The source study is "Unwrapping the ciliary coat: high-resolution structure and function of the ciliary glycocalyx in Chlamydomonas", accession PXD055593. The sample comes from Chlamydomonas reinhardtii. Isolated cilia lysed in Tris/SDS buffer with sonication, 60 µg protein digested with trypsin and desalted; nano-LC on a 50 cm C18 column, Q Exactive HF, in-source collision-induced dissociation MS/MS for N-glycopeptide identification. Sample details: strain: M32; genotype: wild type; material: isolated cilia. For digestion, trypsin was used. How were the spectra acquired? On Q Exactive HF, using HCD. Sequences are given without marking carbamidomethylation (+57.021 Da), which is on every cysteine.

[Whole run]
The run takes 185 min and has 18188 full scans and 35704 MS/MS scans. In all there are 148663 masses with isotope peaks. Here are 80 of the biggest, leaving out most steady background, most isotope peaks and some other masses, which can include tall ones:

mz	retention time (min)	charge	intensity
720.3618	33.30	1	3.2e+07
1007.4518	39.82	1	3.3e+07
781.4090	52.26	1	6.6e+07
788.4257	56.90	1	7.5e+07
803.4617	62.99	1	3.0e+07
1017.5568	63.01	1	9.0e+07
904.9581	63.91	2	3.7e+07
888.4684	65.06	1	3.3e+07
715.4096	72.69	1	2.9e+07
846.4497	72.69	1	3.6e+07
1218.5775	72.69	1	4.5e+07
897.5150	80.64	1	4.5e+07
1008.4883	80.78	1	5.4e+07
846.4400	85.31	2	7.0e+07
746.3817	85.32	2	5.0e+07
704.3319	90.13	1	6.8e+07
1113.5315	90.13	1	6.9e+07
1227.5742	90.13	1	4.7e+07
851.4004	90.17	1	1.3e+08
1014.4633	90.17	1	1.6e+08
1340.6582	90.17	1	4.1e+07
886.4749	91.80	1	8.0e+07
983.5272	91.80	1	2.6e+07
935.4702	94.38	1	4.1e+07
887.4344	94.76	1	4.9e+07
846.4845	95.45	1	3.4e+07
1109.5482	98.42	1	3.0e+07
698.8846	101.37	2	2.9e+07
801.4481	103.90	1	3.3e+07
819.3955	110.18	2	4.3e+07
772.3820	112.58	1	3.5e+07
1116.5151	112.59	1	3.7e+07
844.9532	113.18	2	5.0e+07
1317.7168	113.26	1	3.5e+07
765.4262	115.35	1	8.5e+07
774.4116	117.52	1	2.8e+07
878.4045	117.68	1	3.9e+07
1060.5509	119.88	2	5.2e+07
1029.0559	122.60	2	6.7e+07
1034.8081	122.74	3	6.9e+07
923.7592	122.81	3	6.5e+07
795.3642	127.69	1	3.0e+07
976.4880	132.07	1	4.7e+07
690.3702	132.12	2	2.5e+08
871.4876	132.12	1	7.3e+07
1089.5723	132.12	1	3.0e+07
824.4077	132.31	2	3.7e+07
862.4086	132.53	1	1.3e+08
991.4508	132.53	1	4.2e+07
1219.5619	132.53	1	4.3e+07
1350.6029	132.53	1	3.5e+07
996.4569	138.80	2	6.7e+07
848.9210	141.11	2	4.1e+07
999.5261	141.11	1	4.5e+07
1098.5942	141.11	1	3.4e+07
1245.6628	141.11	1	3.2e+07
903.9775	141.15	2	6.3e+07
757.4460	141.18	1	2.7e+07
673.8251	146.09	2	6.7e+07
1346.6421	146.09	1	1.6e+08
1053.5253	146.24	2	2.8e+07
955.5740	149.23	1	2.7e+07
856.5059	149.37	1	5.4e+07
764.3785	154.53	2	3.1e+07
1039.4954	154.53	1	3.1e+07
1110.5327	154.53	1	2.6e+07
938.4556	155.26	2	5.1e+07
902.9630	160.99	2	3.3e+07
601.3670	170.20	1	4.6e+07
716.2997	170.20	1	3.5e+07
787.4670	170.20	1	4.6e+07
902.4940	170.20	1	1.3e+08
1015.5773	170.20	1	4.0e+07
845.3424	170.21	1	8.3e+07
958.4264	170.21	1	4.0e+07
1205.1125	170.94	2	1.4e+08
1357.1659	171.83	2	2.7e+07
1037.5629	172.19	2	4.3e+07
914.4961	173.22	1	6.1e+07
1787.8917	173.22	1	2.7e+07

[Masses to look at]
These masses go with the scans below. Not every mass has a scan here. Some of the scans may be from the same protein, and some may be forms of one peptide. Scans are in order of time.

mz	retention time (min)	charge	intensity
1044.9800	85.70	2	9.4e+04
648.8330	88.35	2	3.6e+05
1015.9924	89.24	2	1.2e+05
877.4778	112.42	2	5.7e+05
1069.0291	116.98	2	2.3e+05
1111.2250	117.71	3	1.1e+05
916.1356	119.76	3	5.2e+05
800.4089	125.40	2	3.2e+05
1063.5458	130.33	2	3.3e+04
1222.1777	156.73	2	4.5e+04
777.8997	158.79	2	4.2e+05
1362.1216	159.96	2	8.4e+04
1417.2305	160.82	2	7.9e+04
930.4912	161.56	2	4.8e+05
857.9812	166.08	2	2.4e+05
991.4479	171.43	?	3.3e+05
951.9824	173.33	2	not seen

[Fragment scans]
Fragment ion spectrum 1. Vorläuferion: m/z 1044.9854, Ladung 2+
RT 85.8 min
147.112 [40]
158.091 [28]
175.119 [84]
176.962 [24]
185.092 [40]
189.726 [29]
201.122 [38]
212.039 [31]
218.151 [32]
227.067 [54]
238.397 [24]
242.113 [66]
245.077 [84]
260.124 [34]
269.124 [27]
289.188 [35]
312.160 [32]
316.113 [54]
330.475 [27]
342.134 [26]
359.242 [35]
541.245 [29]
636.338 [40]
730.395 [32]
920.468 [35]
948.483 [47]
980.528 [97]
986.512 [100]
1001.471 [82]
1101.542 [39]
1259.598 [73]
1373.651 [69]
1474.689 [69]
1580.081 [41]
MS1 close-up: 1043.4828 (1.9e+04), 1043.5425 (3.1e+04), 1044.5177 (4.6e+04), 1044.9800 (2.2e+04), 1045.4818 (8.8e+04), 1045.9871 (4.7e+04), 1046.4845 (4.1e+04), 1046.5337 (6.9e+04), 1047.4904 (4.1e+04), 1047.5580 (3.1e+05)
Peak annotations:
  158.091 y1-NH3
  175.119 y1
  316.113 internal-AED
  359.242 y3
  730.395 y6
  986.512 y9
  1101.542 y10
  1259.598 y12
  1373.651 y13
  1474.689 y14
Likeliest peptide: AAEDEVTNSADNAASFHLAR, strong
Source protein: Uncharacterized protein (CHLRE_08g362650v5, A0A2K3DGM1)

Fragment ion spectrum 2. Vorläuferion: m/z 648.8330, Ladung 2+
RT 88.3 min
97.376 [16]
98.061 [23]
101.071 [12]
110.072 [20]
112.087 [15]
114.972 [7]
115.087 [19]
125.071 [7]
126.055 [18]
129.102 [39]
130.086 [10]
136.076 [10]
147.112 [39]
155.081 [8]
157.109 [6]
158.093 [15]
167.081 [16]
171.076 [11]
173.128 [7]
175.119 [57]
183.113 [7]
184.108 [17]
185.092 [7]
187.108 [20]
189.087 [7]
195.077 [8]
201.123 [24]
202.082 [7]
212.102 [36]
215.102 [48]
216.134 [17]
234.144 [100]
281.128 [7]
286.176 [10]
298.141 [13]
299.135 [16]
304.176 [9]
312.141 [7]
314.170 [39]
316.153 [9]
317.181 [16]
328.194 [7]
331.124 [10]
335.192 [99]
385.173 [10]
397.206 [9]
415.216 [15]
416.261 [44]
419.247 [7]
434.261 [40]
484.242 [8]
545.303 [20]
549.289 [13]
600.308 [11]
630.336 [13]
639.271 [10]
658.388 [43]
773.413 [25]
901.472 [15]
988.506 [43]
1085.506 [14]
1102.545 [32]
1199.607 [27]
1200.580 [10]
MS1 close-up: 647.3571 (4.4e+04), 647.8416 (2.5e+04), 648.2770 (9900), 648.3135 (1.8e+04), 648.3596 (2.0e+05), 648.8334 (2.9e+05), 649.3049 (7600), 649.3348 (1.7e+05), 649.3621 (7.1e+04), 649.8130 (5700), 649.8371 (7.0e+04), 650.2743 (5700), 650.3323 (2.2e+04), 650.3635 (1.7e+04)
Peak annotations:
  101.071 immonium Q
  112.087 immonium R-NH3
  157.109 y1-H2O
  158.093 y1-NH3
  175.119 y1
  299.135 internal-PNS
  314.170 internal-LEA
  328.194 y3-NH3
  331.124 internal-SQD
  416.261 y4
  545.303 y5
  600.308 y11++
  639.271 b6
  658.388 y6
  773.413 y7
  901.472 y8
  988.506 y9
  1102.545 y10
  1199.607 y11
Likeliest peptide: PPNSQDLEAGIR, very strong
Source protein: Uncharacterized protein (CHLRE_08g362650v5, A0A2K3DGM1)

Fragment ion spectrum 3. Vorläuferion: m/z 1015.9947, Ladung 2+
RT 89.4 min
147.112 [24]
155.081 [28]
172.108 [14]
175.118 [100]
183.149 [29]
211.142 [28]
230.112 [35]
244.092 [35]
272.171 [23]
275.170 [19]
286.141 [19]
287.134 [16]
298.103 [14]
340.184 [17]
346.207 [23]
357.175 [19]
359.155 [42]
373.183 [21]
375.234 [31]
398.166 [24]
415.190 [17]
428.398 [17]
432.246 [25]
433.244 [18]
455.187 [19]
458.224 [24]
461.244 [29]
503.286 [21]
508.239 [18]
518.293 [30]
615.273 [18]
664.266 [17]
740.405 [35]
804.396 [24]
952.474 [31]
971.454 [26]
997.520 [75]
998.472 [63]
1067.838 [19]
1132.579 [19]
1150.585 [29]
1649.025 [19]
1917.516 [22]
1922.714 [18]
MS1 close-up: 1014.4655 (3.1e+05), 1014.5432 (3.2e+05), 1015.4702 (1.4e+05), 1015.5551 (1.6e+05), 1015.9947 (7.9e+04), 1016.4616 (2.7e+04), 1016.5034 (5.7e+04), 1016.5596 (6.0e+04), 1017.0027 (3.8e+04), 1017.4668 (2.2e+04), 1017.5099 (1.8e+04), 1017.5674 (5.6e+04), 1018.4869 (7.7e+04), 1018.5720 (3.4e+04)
Peak annotations:
  147.112 y1
  155.081 b2
  275.170 y3
  346.207 y4
  455.187 b6
  518.293 y6
Likeliest peptide: GPGGGEGAGGALPYSGVETAAGAK, strong
Source protein: Heterokaryon incompatibility domain-containing protein (CHLRE_08g358564v5, A0A2K3DGA6)

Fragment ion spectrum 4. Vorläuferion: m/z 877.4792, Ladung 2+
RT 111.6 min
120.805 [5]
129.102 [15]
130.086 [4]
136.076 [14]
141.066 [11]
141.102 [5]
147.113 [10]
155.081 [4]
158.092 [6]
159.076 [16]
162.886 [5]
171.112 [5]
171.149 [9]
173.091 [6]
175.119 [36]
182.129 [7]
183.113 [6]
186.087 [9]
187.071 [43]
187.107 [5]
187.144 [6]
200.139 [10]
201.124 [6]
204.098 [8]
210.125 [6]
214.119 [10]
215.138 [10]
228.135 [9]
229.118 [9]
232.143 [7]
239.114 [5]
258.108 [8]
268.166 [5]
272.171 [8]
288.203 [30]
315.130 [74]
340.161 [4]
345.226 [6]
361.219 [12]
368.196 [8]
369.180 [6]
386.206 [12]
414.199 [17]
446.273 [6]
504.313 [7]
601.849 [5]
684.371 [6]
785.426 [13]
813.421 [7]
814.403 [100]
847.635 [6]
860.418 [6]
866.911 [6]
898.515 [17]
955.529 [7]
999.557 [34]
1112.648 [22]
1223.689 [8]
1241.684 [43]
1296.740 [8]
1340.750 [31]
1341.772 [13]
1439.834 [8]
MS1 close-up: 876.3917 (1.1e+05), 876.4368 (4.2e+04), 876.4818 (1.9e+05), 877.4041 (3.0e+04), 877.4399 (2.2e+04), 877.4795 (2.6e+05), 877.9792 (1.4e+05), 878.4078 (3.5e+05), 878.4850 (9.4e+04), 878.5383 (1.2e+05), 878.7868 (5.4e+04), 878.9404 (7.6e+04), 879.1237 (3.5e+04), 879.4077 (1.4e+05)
Peak annotations:
  158.092 y1-NH3
  159.076 a2
  171.112 internal-LG
  175.119 y1
  187.071 b2
  187.144 internal-LT-CO
  200.139 internal-QV-CO
  201.124 internal-VE-CO
  215.138 internal-LT
  228.135 internal-QV
  229.118 internal-VE
  232.143 y2
  239.114 internal-TH
  258.108 internal-EQ
  315.130 b3
  340.161 internal-TTH
  345.226 y3
  386.206 a4
  414.199 b4
  446.273 y4
  684.371 y6
  785.426 y7
  898.515 y8
  999.557 y9
  1112.648 y10
  1223.689 y11-H2O
  1241.684 y11
  1340.750 y12
  1439.834 y13
Likeliest peptide: GEQVVELTLTTHTLGR, very strong
Source protein: Uncharacterized protein (CHLRE_01g025400v5, A0A2K3E6E5)

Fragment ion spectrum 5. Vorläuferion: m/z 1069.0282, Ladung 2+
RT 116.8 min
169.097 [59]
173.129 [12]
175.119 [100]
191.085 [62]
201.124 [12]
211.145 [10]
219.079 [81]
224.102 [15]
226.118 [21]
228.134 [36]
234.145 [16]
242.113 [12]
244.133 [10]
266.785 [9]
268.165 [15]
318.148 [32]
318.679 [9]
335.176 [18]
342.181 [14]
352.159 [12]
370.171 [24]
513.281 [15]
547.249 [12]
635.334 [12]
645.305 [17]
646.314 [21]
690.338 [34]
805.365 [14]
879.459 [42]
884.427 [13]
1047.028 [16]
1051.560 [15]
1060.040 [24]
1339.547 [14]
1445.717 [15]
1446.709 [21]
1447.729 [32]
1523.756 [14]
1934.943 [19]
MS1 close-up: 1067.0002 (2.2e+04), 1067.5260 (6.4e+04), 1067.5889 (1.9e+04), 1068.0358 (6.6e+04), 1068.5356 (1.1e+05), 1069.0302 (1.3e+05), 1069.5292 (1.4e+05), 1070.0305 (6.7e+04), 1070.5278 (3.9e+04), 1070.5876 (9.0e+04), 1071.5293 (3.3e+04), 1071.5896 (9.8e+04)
Peak annotations:
  191.085 a2
  219.079 b2
  224.102 internal-PGS-H2O
  226.118 internal-APG
  234.145 y2
  242.113 internal-PGS
  318.148 b3
  370.171 internal-PGSGA
  547.249 internal-PFTSN
  635.334 y6
  879.459 y8
  1523.756 y15
Likeliest peptide: SMVQPAPGSGAFQPFTSNVSK, strong
Source protein: Uncharacterized protein (CHLRE_08g362650v5, A0A2K3DGM1)

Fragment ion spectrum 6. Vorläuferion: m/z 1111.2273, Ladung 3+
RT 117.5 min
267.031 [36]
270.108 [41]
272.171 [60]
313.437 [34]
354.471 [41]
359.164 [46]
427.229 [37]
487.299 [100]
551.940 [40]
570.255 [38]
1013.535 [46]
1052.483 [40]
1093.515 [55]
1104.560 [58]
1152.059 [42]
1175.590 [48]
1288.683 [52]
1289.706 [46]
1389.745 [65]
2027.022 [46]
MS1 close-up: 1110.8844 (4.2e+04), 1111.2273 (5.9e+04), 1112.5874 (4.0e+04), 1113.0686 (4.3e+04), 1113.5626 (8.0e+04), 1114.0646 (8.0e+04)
Peak annotations:
  487.299 y4
  1104.560 y10
  1175.590 y11
  1288.683 y12
  1389.745 y13
Likeliest peptide: FATGTGEAATGLQVAWAGNHTLASASEKDNVVR with an M+2 precursor, weak
Source protein: Uncharacterized protein (CHLRE_08g362650v5, A0A2K3DGM1), if the peptide is right

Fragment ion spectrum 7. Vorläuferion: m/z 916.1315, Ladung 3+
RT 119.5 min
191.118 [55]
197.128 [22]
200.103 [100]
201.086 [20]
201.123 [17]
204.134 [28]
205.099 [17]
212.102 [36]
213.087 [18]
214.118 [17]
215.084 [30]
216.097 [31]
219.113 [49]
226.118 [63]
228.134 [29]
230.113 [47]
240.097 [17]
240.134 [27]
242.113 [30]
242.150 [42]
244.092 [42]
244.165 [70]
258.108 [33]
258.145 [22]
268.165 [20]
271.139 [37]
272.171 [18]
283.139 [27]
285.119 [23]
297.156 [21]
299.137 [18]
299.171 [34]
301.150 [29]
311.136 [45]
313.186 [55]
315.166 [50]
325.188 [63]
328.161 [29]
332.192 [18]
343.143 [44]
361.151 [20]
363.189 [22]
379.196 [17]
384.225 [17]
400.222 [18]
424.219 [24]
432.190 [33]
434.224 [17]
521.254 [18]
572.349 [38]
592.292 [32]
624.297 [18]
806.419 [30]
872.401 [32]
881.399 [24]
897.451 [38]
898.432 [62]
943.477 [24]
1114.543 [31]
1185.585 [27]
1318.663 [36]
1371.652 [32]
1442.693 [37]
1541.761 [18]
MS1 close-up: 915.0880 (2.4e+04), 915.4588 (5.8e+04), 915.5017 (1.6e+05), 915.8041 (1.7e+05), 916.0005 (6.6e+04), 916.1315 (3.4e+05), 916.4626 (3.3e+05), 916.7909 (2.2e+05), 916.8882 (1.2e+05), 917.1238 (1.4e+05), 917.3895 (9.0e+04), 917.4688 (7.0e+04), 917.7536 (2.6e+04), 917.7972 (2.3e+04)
Peak annotations:
  191.118 a2
  212.102 internal-ATG-H2O
  216.097 internal-GTG
  219.113 b2
  230.113 internal-ATG
  240.097 internal-GEA-H2O
  258.108 internal-GEA
  258.145 y2-H2O
  299.171 internal-GLQ
  301.150 internal-AATG
  363.189 y3
  434.224 y4
  521.254 y5
  592.292 y6
  806.419 y8
  943.477 y9
  1114.543 y11
  1185.585 y12
  1371.652 y13
  1442.693 y14
  1541.761 y15
Likeliest peptide: FATGTGEAATGLQVAWAGNHTLASASEK, strong
Source protein: Uncharacterized protein (CHLRE_08g362650v5, A0A2K3DGM1)
Another precursor seems to contribute: MTQAQLAQAINEKPQVIQEYEQGK [z=3] - y2 204.134, y3 332.192, b3 361.151, b4 432.190, y5 624.297, y7 881.399, y11 1318.663

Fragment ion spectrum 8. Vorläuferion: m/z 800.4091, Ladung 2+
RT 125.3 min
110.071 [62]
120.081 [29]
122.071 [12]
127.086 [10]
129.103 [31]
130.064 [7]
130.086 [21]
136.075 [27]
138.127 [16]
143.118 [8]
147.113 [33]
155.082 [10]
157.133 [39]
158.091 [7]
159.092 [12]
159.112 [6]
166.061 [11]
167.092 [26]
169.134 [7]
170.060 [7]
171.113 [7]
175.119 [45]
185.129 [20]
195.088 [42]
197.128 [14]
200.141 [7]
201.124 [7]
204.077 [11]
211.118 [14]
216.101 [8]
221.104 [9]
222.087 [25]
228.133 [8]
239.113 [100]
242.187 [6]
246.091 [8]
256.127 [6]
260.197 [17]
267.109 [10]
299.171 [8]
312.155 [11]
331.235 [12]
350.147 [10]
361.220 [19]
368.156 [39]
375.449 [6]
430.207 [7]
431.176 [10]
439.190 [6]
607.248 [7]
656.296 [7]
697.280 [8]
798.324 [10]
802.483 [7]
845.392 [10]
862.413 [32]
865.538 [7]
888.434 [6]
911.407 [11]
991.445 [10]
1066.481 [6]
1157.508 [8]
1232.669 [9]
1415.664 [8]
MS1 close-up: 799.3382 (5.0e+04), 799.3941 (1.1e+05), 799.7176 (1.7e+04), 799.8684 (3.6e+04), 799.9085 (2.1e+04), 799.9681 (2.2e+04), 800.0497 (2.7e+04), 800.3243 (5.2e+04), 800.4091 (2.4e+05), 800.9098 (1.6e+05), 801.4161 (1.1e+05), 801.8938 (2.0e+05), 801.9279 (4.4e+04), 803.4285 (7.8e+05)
Peak annotations:
  110.071 immonium H
  129.103 y1-H2O
  130.086 y1-NH3
  147.113 y1
  211.118 a2
  221.104 b2-H2O
  239.113 b2
  242.187 y2-H2O
  260.197 y2
  299.171 internal-NLA
  331.235 y3
  350.147 b3-H2O
  368.156 b3
  431.176 internal-LDSD
  798.324 b7
  802.483 y7
  911.407 b8
  1232.669 y11
Likeliest peptide: THELDSDLMNLALK, very strong
Source protein: Uncharacterized protein (CHLRE_08g362650v5, A0A2K3DGM1)

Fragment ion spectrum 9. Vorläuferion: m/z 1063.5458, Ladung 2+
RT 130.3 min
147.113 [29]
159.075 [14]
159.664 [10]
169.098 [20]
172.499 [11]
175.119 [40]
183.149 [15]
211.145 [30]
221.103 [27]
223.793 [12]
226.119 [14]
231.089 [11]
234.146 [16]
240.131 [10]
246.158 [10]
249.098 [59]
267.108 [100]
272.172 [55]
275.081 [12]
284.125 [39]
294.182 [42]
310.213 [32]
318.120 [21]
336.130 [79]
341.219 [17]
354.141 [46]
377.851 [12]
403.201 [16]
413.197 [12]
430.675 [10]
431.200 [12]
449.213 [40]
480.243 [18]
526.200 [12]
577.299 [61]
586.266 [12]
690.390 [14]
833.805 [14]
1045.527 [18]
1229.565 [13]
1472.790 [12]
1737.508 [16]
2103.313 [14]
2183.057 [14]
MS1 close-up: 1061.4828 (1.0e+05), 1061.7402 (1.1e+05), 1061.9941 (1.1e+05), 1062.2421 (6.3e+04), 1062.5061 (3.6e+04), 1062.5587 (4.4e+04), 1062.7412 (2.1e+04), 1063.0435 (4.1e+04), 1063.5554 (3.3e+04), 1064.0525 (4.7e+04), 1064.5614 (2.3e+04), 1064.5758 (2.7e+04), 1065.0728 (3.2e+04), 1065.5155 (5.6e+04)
Peak annotations:
  147.113 y1
  159.075 internal-SA
  169.098 internal-PA
  183.149 internal-LP-CO
  211.145 internal-LP
  249.098 b2-H2O
  267.108 b2
  275.081 internal-NC
  284.125 internal-PAD
  294.182 y2
  310.213 internal-PLV
  336.130 b3-H2O
  354.141 b3
  449.213 b4-H2O
  480.243 y4
  577.299 y5
  690.390 y6
Likeliest peptide: EHSLPLVINNCSAIPADFK with an M+1 precursor, strong
Source protein: Uncharacterized protein (CHLRE_01g025400v5, A0A2K3E6E5)

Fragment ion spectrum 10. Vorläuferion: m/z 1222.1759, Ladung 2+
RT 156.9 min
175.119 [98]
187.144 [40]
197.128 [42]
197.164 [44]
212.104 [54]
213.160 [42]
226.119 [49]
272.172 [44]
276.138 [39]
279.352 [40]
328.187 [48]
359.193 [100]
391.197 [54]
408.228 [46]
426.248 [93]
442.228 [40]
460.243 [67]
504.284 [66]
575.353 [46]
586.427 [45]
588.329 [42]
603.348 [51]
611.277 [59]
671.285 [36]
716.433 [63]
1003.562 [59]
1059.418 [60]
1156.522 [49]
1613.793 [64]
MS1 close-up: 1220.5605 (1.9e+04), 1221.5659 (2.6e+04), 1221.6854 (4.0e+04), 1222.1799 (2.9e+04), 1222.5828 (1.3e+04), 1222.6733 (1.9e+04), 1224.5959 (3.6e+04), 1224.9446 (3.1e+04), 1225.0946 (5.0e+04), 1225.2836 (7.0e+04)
Peak annotations:
  328.187 internal-DIV
  359.193 y3
  391.197 b3
  442.228 y4-H2O
  460.243 y4
  504.284 b4
  575.353 a5
  603.348 b5
  611.277 internal-PQEQQ
  716.433 b6
  1003.562 y9
  1613.793 y14
Likeliest peptide: KFDIVLIPQEQQPVFSITPDK with an M+1 precursor, strong
Source protein: Uncharacterized protein (CHLRE_01g025400v5, A0A2K3E6E5)

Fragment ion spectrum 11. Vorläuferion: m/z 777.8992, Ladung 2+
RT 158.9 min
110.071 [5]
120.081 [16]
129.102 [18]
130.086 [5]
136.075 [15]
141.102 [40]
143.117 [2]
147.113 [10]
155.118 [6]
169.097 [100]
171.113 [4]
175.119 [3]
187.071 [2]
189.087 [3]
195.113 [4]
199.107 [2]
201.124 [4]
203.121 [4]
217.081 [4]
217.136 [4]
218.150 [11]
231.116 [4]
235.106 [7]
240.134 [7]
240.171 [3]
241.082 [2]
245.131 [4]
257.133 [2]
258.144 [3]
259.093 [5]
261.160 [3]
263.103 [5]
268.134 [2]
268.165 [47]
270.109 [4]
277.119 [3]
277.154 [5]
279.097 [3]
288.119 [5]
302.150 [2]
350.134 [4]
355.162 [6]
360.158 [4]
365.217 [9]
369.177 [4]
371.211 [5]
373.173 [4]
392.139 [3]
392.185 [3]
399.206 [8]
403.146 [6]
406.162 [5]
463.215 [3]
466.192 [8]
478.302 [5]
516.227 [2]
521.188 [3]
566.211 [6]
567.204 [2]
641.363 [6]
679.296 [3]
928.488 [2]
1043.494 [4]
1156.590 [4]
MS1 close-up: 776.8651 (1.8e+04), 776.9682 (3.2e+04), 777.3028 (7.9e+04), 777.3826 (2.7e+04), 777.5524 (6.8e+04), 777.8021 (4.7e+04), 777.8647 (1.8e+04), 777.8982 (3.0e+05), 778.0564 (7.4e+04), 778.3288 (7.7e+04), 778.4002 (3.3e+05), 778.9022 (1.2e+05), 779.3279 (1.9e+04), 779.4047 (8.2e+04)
Peak annotations:
  120.081 immonium F
  129.102 y1-H2O
  130.086 y1-NH3
  136.075 immonium Y
  141.102 a2
  143.117 internal-AV-CO
  147.113 y1
  169.097 b2
  171.113 internal-AV
  187.071 internal-AD
  189.087 internal-DT-CO
  201.124 y2-NH3
  203.121 internal-VM-CO
  217.081 internal-DT
  217.136 internal-MI-CO
  218.150 y2
  231.116 internal-VM
  240.171 a3
  245.131 internal-MI
  261.160 internal-LF
  268.165 b3
  270.109 internal-DTA-H2O
  277.154 internal-YL
  279.097 internal-DY
  288.119 internal-DTA
  302.150 internal-AVM
  350.134 internal-ADY
  360.158 internal-MID
  365.217 y3
  371.211 a4
  399.206 b4
  403.146 internal-DTAD
  463.215 internal-ADYL
  478.302 y4
  641.363 y5
  928.488 y8
  1043.494 y9
  1156.590 y10
Likeliest peptide: PAVMIDTADYLFAK, very strong
Source protein: Uncharacterized protein (CHLRE_08g362650v5, A0A2K3DGM1)

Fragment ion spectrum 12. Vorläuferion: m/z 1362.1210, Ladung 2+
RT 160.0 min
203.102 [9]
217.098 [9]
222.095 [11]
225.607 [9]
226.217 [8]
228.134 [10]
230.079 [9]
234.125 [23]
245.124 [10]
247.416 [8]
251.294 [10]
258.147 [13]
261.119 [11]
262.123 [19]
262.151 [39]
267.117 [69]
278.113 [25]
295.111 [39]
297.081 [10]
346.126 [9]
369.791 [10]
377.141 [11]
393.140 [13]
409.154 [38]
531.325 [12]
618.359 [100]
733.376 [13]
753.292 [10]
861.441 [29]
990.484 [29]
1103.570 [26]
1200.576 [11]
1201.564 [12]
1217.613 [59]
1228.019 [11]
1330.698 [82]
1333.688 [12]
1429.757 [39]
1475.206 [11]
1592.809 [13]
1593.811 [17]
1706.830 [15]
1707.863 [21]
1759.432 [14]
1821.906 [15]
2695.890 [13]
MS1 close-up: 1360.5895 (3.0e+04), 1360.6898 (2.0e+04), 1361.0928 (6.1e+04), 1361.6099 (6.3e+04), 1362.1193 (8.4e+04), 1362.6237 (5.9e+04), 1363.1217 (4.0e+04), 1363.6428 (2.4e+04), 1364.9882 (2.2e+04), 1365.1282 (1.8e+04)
Peak annotations:
  228.134 internal-LN
  230.079 internal-DN
  245.124 y2-NH3
  258.147 internal-SGL
  262.151 y2
  267.117 a2
  278.113 internal-YN
  295.111 b2
  346.126 internal-DTE
  393.140 internal-DNY
  409.154 b3
  531.325 y5
  618.359 y6
  861.441 y8
  990.484 y9
  1103.570 y10
  1200.576 y11-NH3
  1217.613 y11
  1330.698 y12
  1429.757 y13
  1821.906 y16
Likeliest peptide: MYNFDTEDNYVLNLEQDSGLVSR with an M+1 precursor, strong; alternatively MYNFDTEDN[Deamidated]YVLNLEQDSGLVSR, very weak
Source protein: Uncharacterized protein (CHLRE_08g362650v5, A0A2K3DGM1)

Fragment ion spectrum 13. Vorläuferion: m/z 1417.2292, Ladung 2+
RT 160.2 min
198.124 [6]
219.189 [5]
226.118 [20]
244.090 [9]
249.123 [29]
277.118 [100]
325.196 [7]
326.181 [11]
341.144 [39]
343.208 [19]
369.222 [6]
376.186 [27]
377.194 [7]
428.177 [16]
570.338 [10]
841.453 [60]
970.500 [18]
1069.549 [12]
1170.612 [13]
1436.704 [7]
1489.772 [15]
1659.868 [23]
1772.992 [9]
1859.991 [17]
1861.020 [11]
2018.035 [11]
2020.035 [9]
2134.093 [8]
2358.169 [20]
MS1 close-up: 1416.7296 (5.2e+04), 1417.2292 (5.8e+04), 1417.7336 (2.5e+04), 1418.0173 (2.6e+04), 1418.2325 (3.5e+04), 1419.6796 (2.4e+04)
Peak annotations:
  198.124 internal-PQ-CO
  226.118 internal-PQ
  244.090 internal-QD
  249.123 a2
  277.118 b2
  325.196 y3-H2O
  326.181 y3-NH3
  341.144 internal-PQD
  343.208 y3
  376.186 b3
  428.177 internal-PQDS
  570.338 y6
  841.453 y9
  970.500 y10
  1069.549 y11
  1170.612 y12
  1489.772 y15
  1659.868 y17
  1859.991 y19
  2018.035 y21
  2358.169 y24
Likeliest peptide: FEVVPQDSASLGLATFTVEPSSGGIPAR with an M+1 precursor, strong
Source protein: Uncharacterized protein (CHLRE_01g025400v5, A0A2K3E6E5)

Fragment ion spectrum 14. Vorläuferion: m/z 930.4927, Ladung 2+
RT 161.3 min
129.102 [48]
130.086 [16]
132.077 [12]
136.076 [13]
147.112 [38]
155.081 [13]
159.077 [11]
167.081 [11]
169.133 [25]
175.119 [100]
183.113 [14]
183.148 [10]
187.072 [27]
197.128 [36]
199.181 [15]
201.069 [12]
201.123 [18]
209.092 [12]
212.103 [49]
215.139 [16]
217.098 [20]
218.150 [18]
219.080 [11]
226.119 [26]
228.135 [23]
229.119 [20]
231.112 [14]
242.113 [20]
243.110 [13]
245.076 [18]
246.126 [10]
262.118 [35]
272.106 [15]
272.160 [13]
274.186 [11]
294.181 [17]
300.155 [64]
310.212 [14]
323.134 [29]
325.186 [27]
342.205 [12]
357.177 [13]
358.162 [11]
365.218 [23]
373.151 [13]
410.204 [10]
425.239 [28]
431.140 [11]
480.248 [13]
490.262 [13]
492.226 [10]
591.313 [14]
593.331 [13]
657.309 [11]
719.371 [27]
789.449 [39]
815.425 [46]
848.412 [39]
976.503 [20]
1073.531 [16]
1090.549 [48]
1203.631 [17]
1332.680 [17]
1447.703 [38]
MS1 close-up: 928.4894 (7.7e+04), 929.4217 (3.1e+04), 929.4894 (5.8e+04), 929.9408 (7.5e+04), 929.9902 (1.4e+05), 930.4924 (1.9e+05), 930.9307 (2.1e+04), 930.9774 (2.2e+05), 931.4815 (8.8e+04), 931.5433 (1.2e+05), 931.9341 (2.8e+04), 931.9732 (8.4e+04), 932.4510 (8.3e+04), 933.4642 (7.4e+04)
Peak annotations:
  129.102 y1-H2O
  130.086 y1-NH3
  147.112 y1
  201.123 y2-NH3
  218.150 y2
  262.118 b2
  365.218 y3
  373.151 b3-NH3
  480.248 y4
  593.331 y5
  789.449 y7
Likeliest peptide: FNQPNLNLEPVLDFAK with an M+1 precursor, moderate
Source protein: Uncharacterized protein (CHLRE_08g362650v5, A0A2K3DGM1), if the peptide is right

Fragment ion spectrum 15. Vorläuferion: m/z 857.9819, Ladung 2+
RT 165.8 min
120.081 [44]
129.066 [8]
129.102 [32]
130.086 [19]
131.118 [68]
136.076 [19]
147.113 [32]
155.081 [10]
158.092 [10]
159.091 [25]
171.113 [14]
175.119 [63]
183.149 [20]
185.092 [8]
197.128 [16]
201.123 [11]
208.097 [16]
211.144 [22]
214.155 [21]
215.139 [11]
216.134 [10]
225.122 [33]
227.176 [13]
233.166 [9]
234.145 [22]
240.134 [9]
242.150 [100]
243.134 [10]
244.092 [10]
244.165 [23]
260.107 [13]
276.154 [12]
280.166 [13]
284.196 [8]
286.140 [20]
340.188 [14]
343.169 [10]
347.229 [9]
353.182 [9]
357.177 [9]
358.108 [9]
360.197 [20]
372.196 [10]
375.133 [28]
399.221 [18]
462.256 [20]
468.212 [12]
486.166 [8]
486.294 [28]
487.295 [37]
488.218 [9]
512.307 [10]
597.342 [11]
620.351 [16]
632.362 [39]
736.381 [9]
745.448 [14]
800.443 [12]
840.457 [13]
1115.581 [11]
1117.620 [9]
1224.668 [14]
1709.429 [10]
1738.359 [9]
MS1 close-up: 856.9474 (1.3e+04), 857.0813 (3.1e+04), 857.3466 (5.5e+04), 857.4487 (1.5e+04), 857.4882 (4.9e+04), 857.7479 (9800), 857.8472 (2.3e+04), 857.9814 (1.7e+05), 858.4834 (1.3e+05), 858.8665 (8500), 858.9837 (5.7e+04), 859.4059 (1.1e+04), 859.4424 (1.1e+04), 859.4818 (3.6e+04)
Peak annotations:
  129.102 y1-H2O
  130.086 y1-NH3
  147.113 y1
  214.155 a2
  216.134 y2-H2O
  225.122 b2-NH3
  234.145 y2
  242.150 b2
  284.196 internal-LLG
  286.140 internal-GLD
  347.229 y3
  357.177 internal-LQD
  375.133 internal-QDM
  399.221 internal-LGLD
  462.256 y4
  488.218 internal-LQDM
  632.362 y6
  745.448 y7
  1117.620 y10
Likeliest peptide: LQLQDMQLLGLDLSK, very strong
Source protein: Uncharacterized protein (CHLRE_08g362650v5, A0A2K3DGM1)

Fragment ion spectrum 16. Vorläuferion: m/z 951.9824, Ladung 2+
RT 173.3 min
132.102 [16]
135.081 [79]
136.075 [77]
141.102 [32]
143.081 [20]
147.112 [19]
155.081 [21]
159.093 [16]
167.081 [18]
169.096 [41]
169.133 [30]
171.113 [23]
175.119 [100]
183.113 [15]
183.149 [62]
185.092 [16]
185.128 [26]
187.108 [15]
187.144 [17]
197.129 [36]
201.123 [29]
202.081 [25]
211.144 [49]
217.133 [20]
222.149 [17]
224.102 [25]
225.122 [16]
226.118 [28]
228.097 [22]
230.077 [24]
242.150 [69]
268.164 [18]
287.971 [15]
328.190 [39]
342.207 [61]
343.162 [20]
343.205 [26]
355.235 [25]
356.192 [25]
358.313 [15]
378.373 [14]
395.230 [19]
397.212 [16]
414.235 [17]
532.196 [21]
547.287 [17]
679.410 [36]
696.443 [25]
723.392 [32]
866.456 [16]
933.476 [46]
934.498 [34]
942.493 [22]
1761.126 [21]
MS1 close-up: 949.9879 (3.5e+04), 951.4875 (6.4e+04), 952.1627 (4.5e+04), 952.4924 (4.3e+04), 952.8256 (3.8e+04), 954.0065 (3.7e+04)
Peak annotations: none made
Likeliest peptide: unknown

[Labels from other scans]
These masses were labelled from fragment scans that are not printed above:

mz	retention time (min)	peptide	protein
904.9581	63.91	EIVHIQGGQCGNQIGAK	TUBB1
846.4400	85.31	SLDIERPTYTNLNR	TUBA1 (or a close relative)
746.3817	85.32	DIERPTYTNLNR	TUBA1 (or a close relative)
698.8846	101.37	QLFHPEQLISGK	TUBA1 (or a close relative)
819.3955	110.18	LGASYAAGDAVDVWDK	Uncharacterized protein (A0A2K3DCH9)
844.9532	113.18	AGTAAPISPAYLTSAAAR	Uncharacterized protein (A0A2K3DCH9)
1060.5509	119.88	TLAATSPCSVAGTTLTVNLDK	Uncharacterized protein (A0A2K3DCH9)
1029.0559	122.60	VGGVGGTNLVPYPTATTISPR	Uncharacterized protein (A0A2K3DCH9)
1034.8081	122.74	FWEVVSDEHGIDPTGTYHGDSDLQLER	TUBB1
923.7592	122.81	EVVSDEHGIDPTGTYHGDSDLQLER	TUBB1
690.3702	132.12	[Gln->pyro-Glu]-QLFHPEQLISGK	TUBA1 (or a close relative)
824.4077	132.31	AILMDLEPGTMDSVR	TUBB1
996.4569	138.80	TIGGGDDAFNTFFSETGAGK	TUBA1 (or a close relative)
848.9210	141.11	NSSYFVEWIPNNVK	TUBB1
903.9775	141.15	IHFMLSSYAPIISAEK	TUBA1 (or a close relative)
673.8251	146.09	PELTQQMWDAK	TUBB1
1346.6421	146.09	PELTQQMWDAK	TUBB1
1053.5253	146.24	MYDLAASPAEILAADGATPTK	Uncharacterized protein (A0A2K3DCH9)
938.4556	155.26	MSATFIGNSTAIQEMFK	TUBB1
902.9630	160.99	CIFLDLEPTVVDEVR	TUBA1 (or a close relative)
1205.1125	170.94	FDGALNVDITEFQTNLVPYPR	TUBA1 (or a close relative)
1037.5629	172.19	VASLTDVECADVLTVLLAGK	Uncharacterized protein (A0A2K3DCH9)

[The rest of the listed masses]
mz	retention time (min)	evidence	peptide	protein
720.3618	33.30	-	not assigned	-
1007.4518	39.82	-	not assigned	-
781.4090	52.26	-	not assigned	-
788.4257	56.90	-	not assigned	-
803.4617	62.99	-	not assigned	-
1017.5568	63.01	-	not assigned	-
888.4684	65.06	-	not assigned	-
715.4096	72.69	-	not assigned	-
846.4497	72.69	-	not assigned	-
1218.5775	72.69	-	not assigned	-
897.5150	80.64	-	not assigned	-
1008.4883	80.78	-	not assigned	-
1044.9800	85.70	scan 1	AAEDEVTNSADNAASFHLAR	Uncharacterized protein (A0A2K3DGM1)
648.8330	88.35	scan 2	PPNSQDLEAGIR	Uncharacterized protein (A0A2K3DGM1)
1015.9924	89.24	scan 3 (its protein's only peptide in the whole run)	GPGGGEGAGGALPYSGVETAAGAK	Heterokaryon incompatibility domain-containing protein (A0A2K3DGA6) (rests on one peptide)
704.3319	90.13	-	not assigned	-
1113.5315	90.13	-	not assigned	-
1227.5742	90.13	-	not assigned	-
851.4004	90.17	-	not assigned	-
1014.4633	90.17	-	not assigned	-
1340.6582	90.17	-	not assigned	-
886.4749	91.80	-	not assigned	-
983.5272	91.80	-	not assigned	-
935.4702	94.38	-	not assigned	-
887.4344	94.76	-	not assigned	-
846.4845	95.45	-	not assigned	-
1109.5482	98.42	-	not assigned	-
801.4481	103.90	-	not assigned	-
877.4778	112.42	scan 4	GEQVVELTLTTHTLGR	Uncharacterized protein (A0A2K3E6E5)
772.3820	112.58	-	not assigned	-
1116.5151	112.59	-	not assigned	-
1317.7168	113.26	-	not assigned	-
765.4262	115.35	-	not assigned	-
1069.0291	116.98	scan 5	SMVQPAPGSGAFQPFTSNVSK	Uncharacterized protein (A0A2K3DGM1)
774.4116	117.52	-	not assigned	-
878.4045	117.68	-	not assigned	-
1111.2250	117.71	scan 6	FATGTGEAATGLQVAWAGNHTLASASEKDNVVR with an M+2 precursor (uncertain)	Uncharacterized protein (A0A2K3DGM1), if the peptide is right
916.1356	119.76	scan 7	FATGTGEAATGLQVAWAGNHTLASASEK	Uncharacterized protein (A0A2K3DGM1)
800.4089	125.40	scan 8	THELDSDLMNLALK	Uncharacterized protein (A0A2K3DGM1)
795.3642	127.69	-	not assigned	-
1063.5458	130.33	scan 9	EHSLPLVINNCSAIPADFK with an M+1 precursor	Uncharacterized protein (A0A2K3E6E5)
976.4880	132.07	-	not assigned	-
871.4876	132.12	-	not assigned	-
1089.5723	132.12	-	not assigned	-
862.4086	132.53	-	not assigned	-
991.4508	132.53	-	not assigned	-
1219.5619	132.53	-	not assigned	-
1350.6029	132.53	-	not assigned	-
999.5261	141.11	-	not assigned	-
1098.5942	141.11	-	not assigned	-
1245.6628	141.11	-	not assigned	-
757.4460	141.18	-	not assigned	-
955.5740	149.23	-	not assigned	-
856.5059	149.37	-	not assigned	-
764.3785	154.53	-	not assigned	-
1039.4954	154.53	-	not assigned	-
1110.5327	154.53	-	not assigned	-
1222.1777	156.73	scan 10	KFDIVLIPQEQQPVFSITPDK with an M+1 precursor	Uncharacterized protein (A0A2K3E6E5)
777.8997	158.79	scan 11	PAVMIDTADYLFAK	Uncharacterized protein (A0A2K3DGM1)
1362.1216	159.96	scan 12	MYNFDTEDNYVLNLEQDSGLVSR with an M+1 precursor	Uncharacterized protein (A0A2K3DGM1)
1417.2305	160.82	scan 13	FEVVPQDSASLGLATFTVEPSSGGIPAR with an M+1 precursor	Uncharacterized protein (A0A2K3E6E5)
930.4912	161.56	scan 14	FNQPNLNLEPVLDFAK with an M+1 precursor (uncertain)	Uncharacterized protein (A0A2K3DGM1), if the peptide is right
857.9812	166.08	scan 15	LQLQDMQLLGLDLSK	Uncharacterized protein (A0A2K3DGM1)
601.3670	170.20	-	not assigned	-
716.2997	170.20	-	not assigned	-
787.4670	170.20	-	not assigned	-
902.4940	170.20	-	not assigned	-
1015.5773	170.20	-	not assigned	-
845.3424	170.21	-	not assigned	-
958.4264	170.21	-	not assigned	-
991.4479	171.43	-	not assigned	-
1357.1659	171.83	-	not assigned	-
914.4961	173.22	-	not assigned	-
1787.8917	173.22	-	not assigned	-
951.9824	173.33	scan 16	not assigned	-

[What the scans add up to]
- Scans 1, 2, 5, 7, 8, 11, 12 and 15: 8 peptides of Uncharacterized protein (CHLRE_08g362650v5, A0A2K3DGM1). These scans cover residues 244-271, 277-299, 417-431, 681-701, 946-965, 995-1008, 1011-1024 and 1311-1322 of its 1409 residues. Scans 6 and 14 may belong here too.
- Scans 4, 9, 10 and 13: 4 peptides of Uncharacterized protein (CHLRE_01g025400v5, A0A2K3E6E5). These scans cover residues 710-753, 808-826 and 953-973 of its 4929 residues.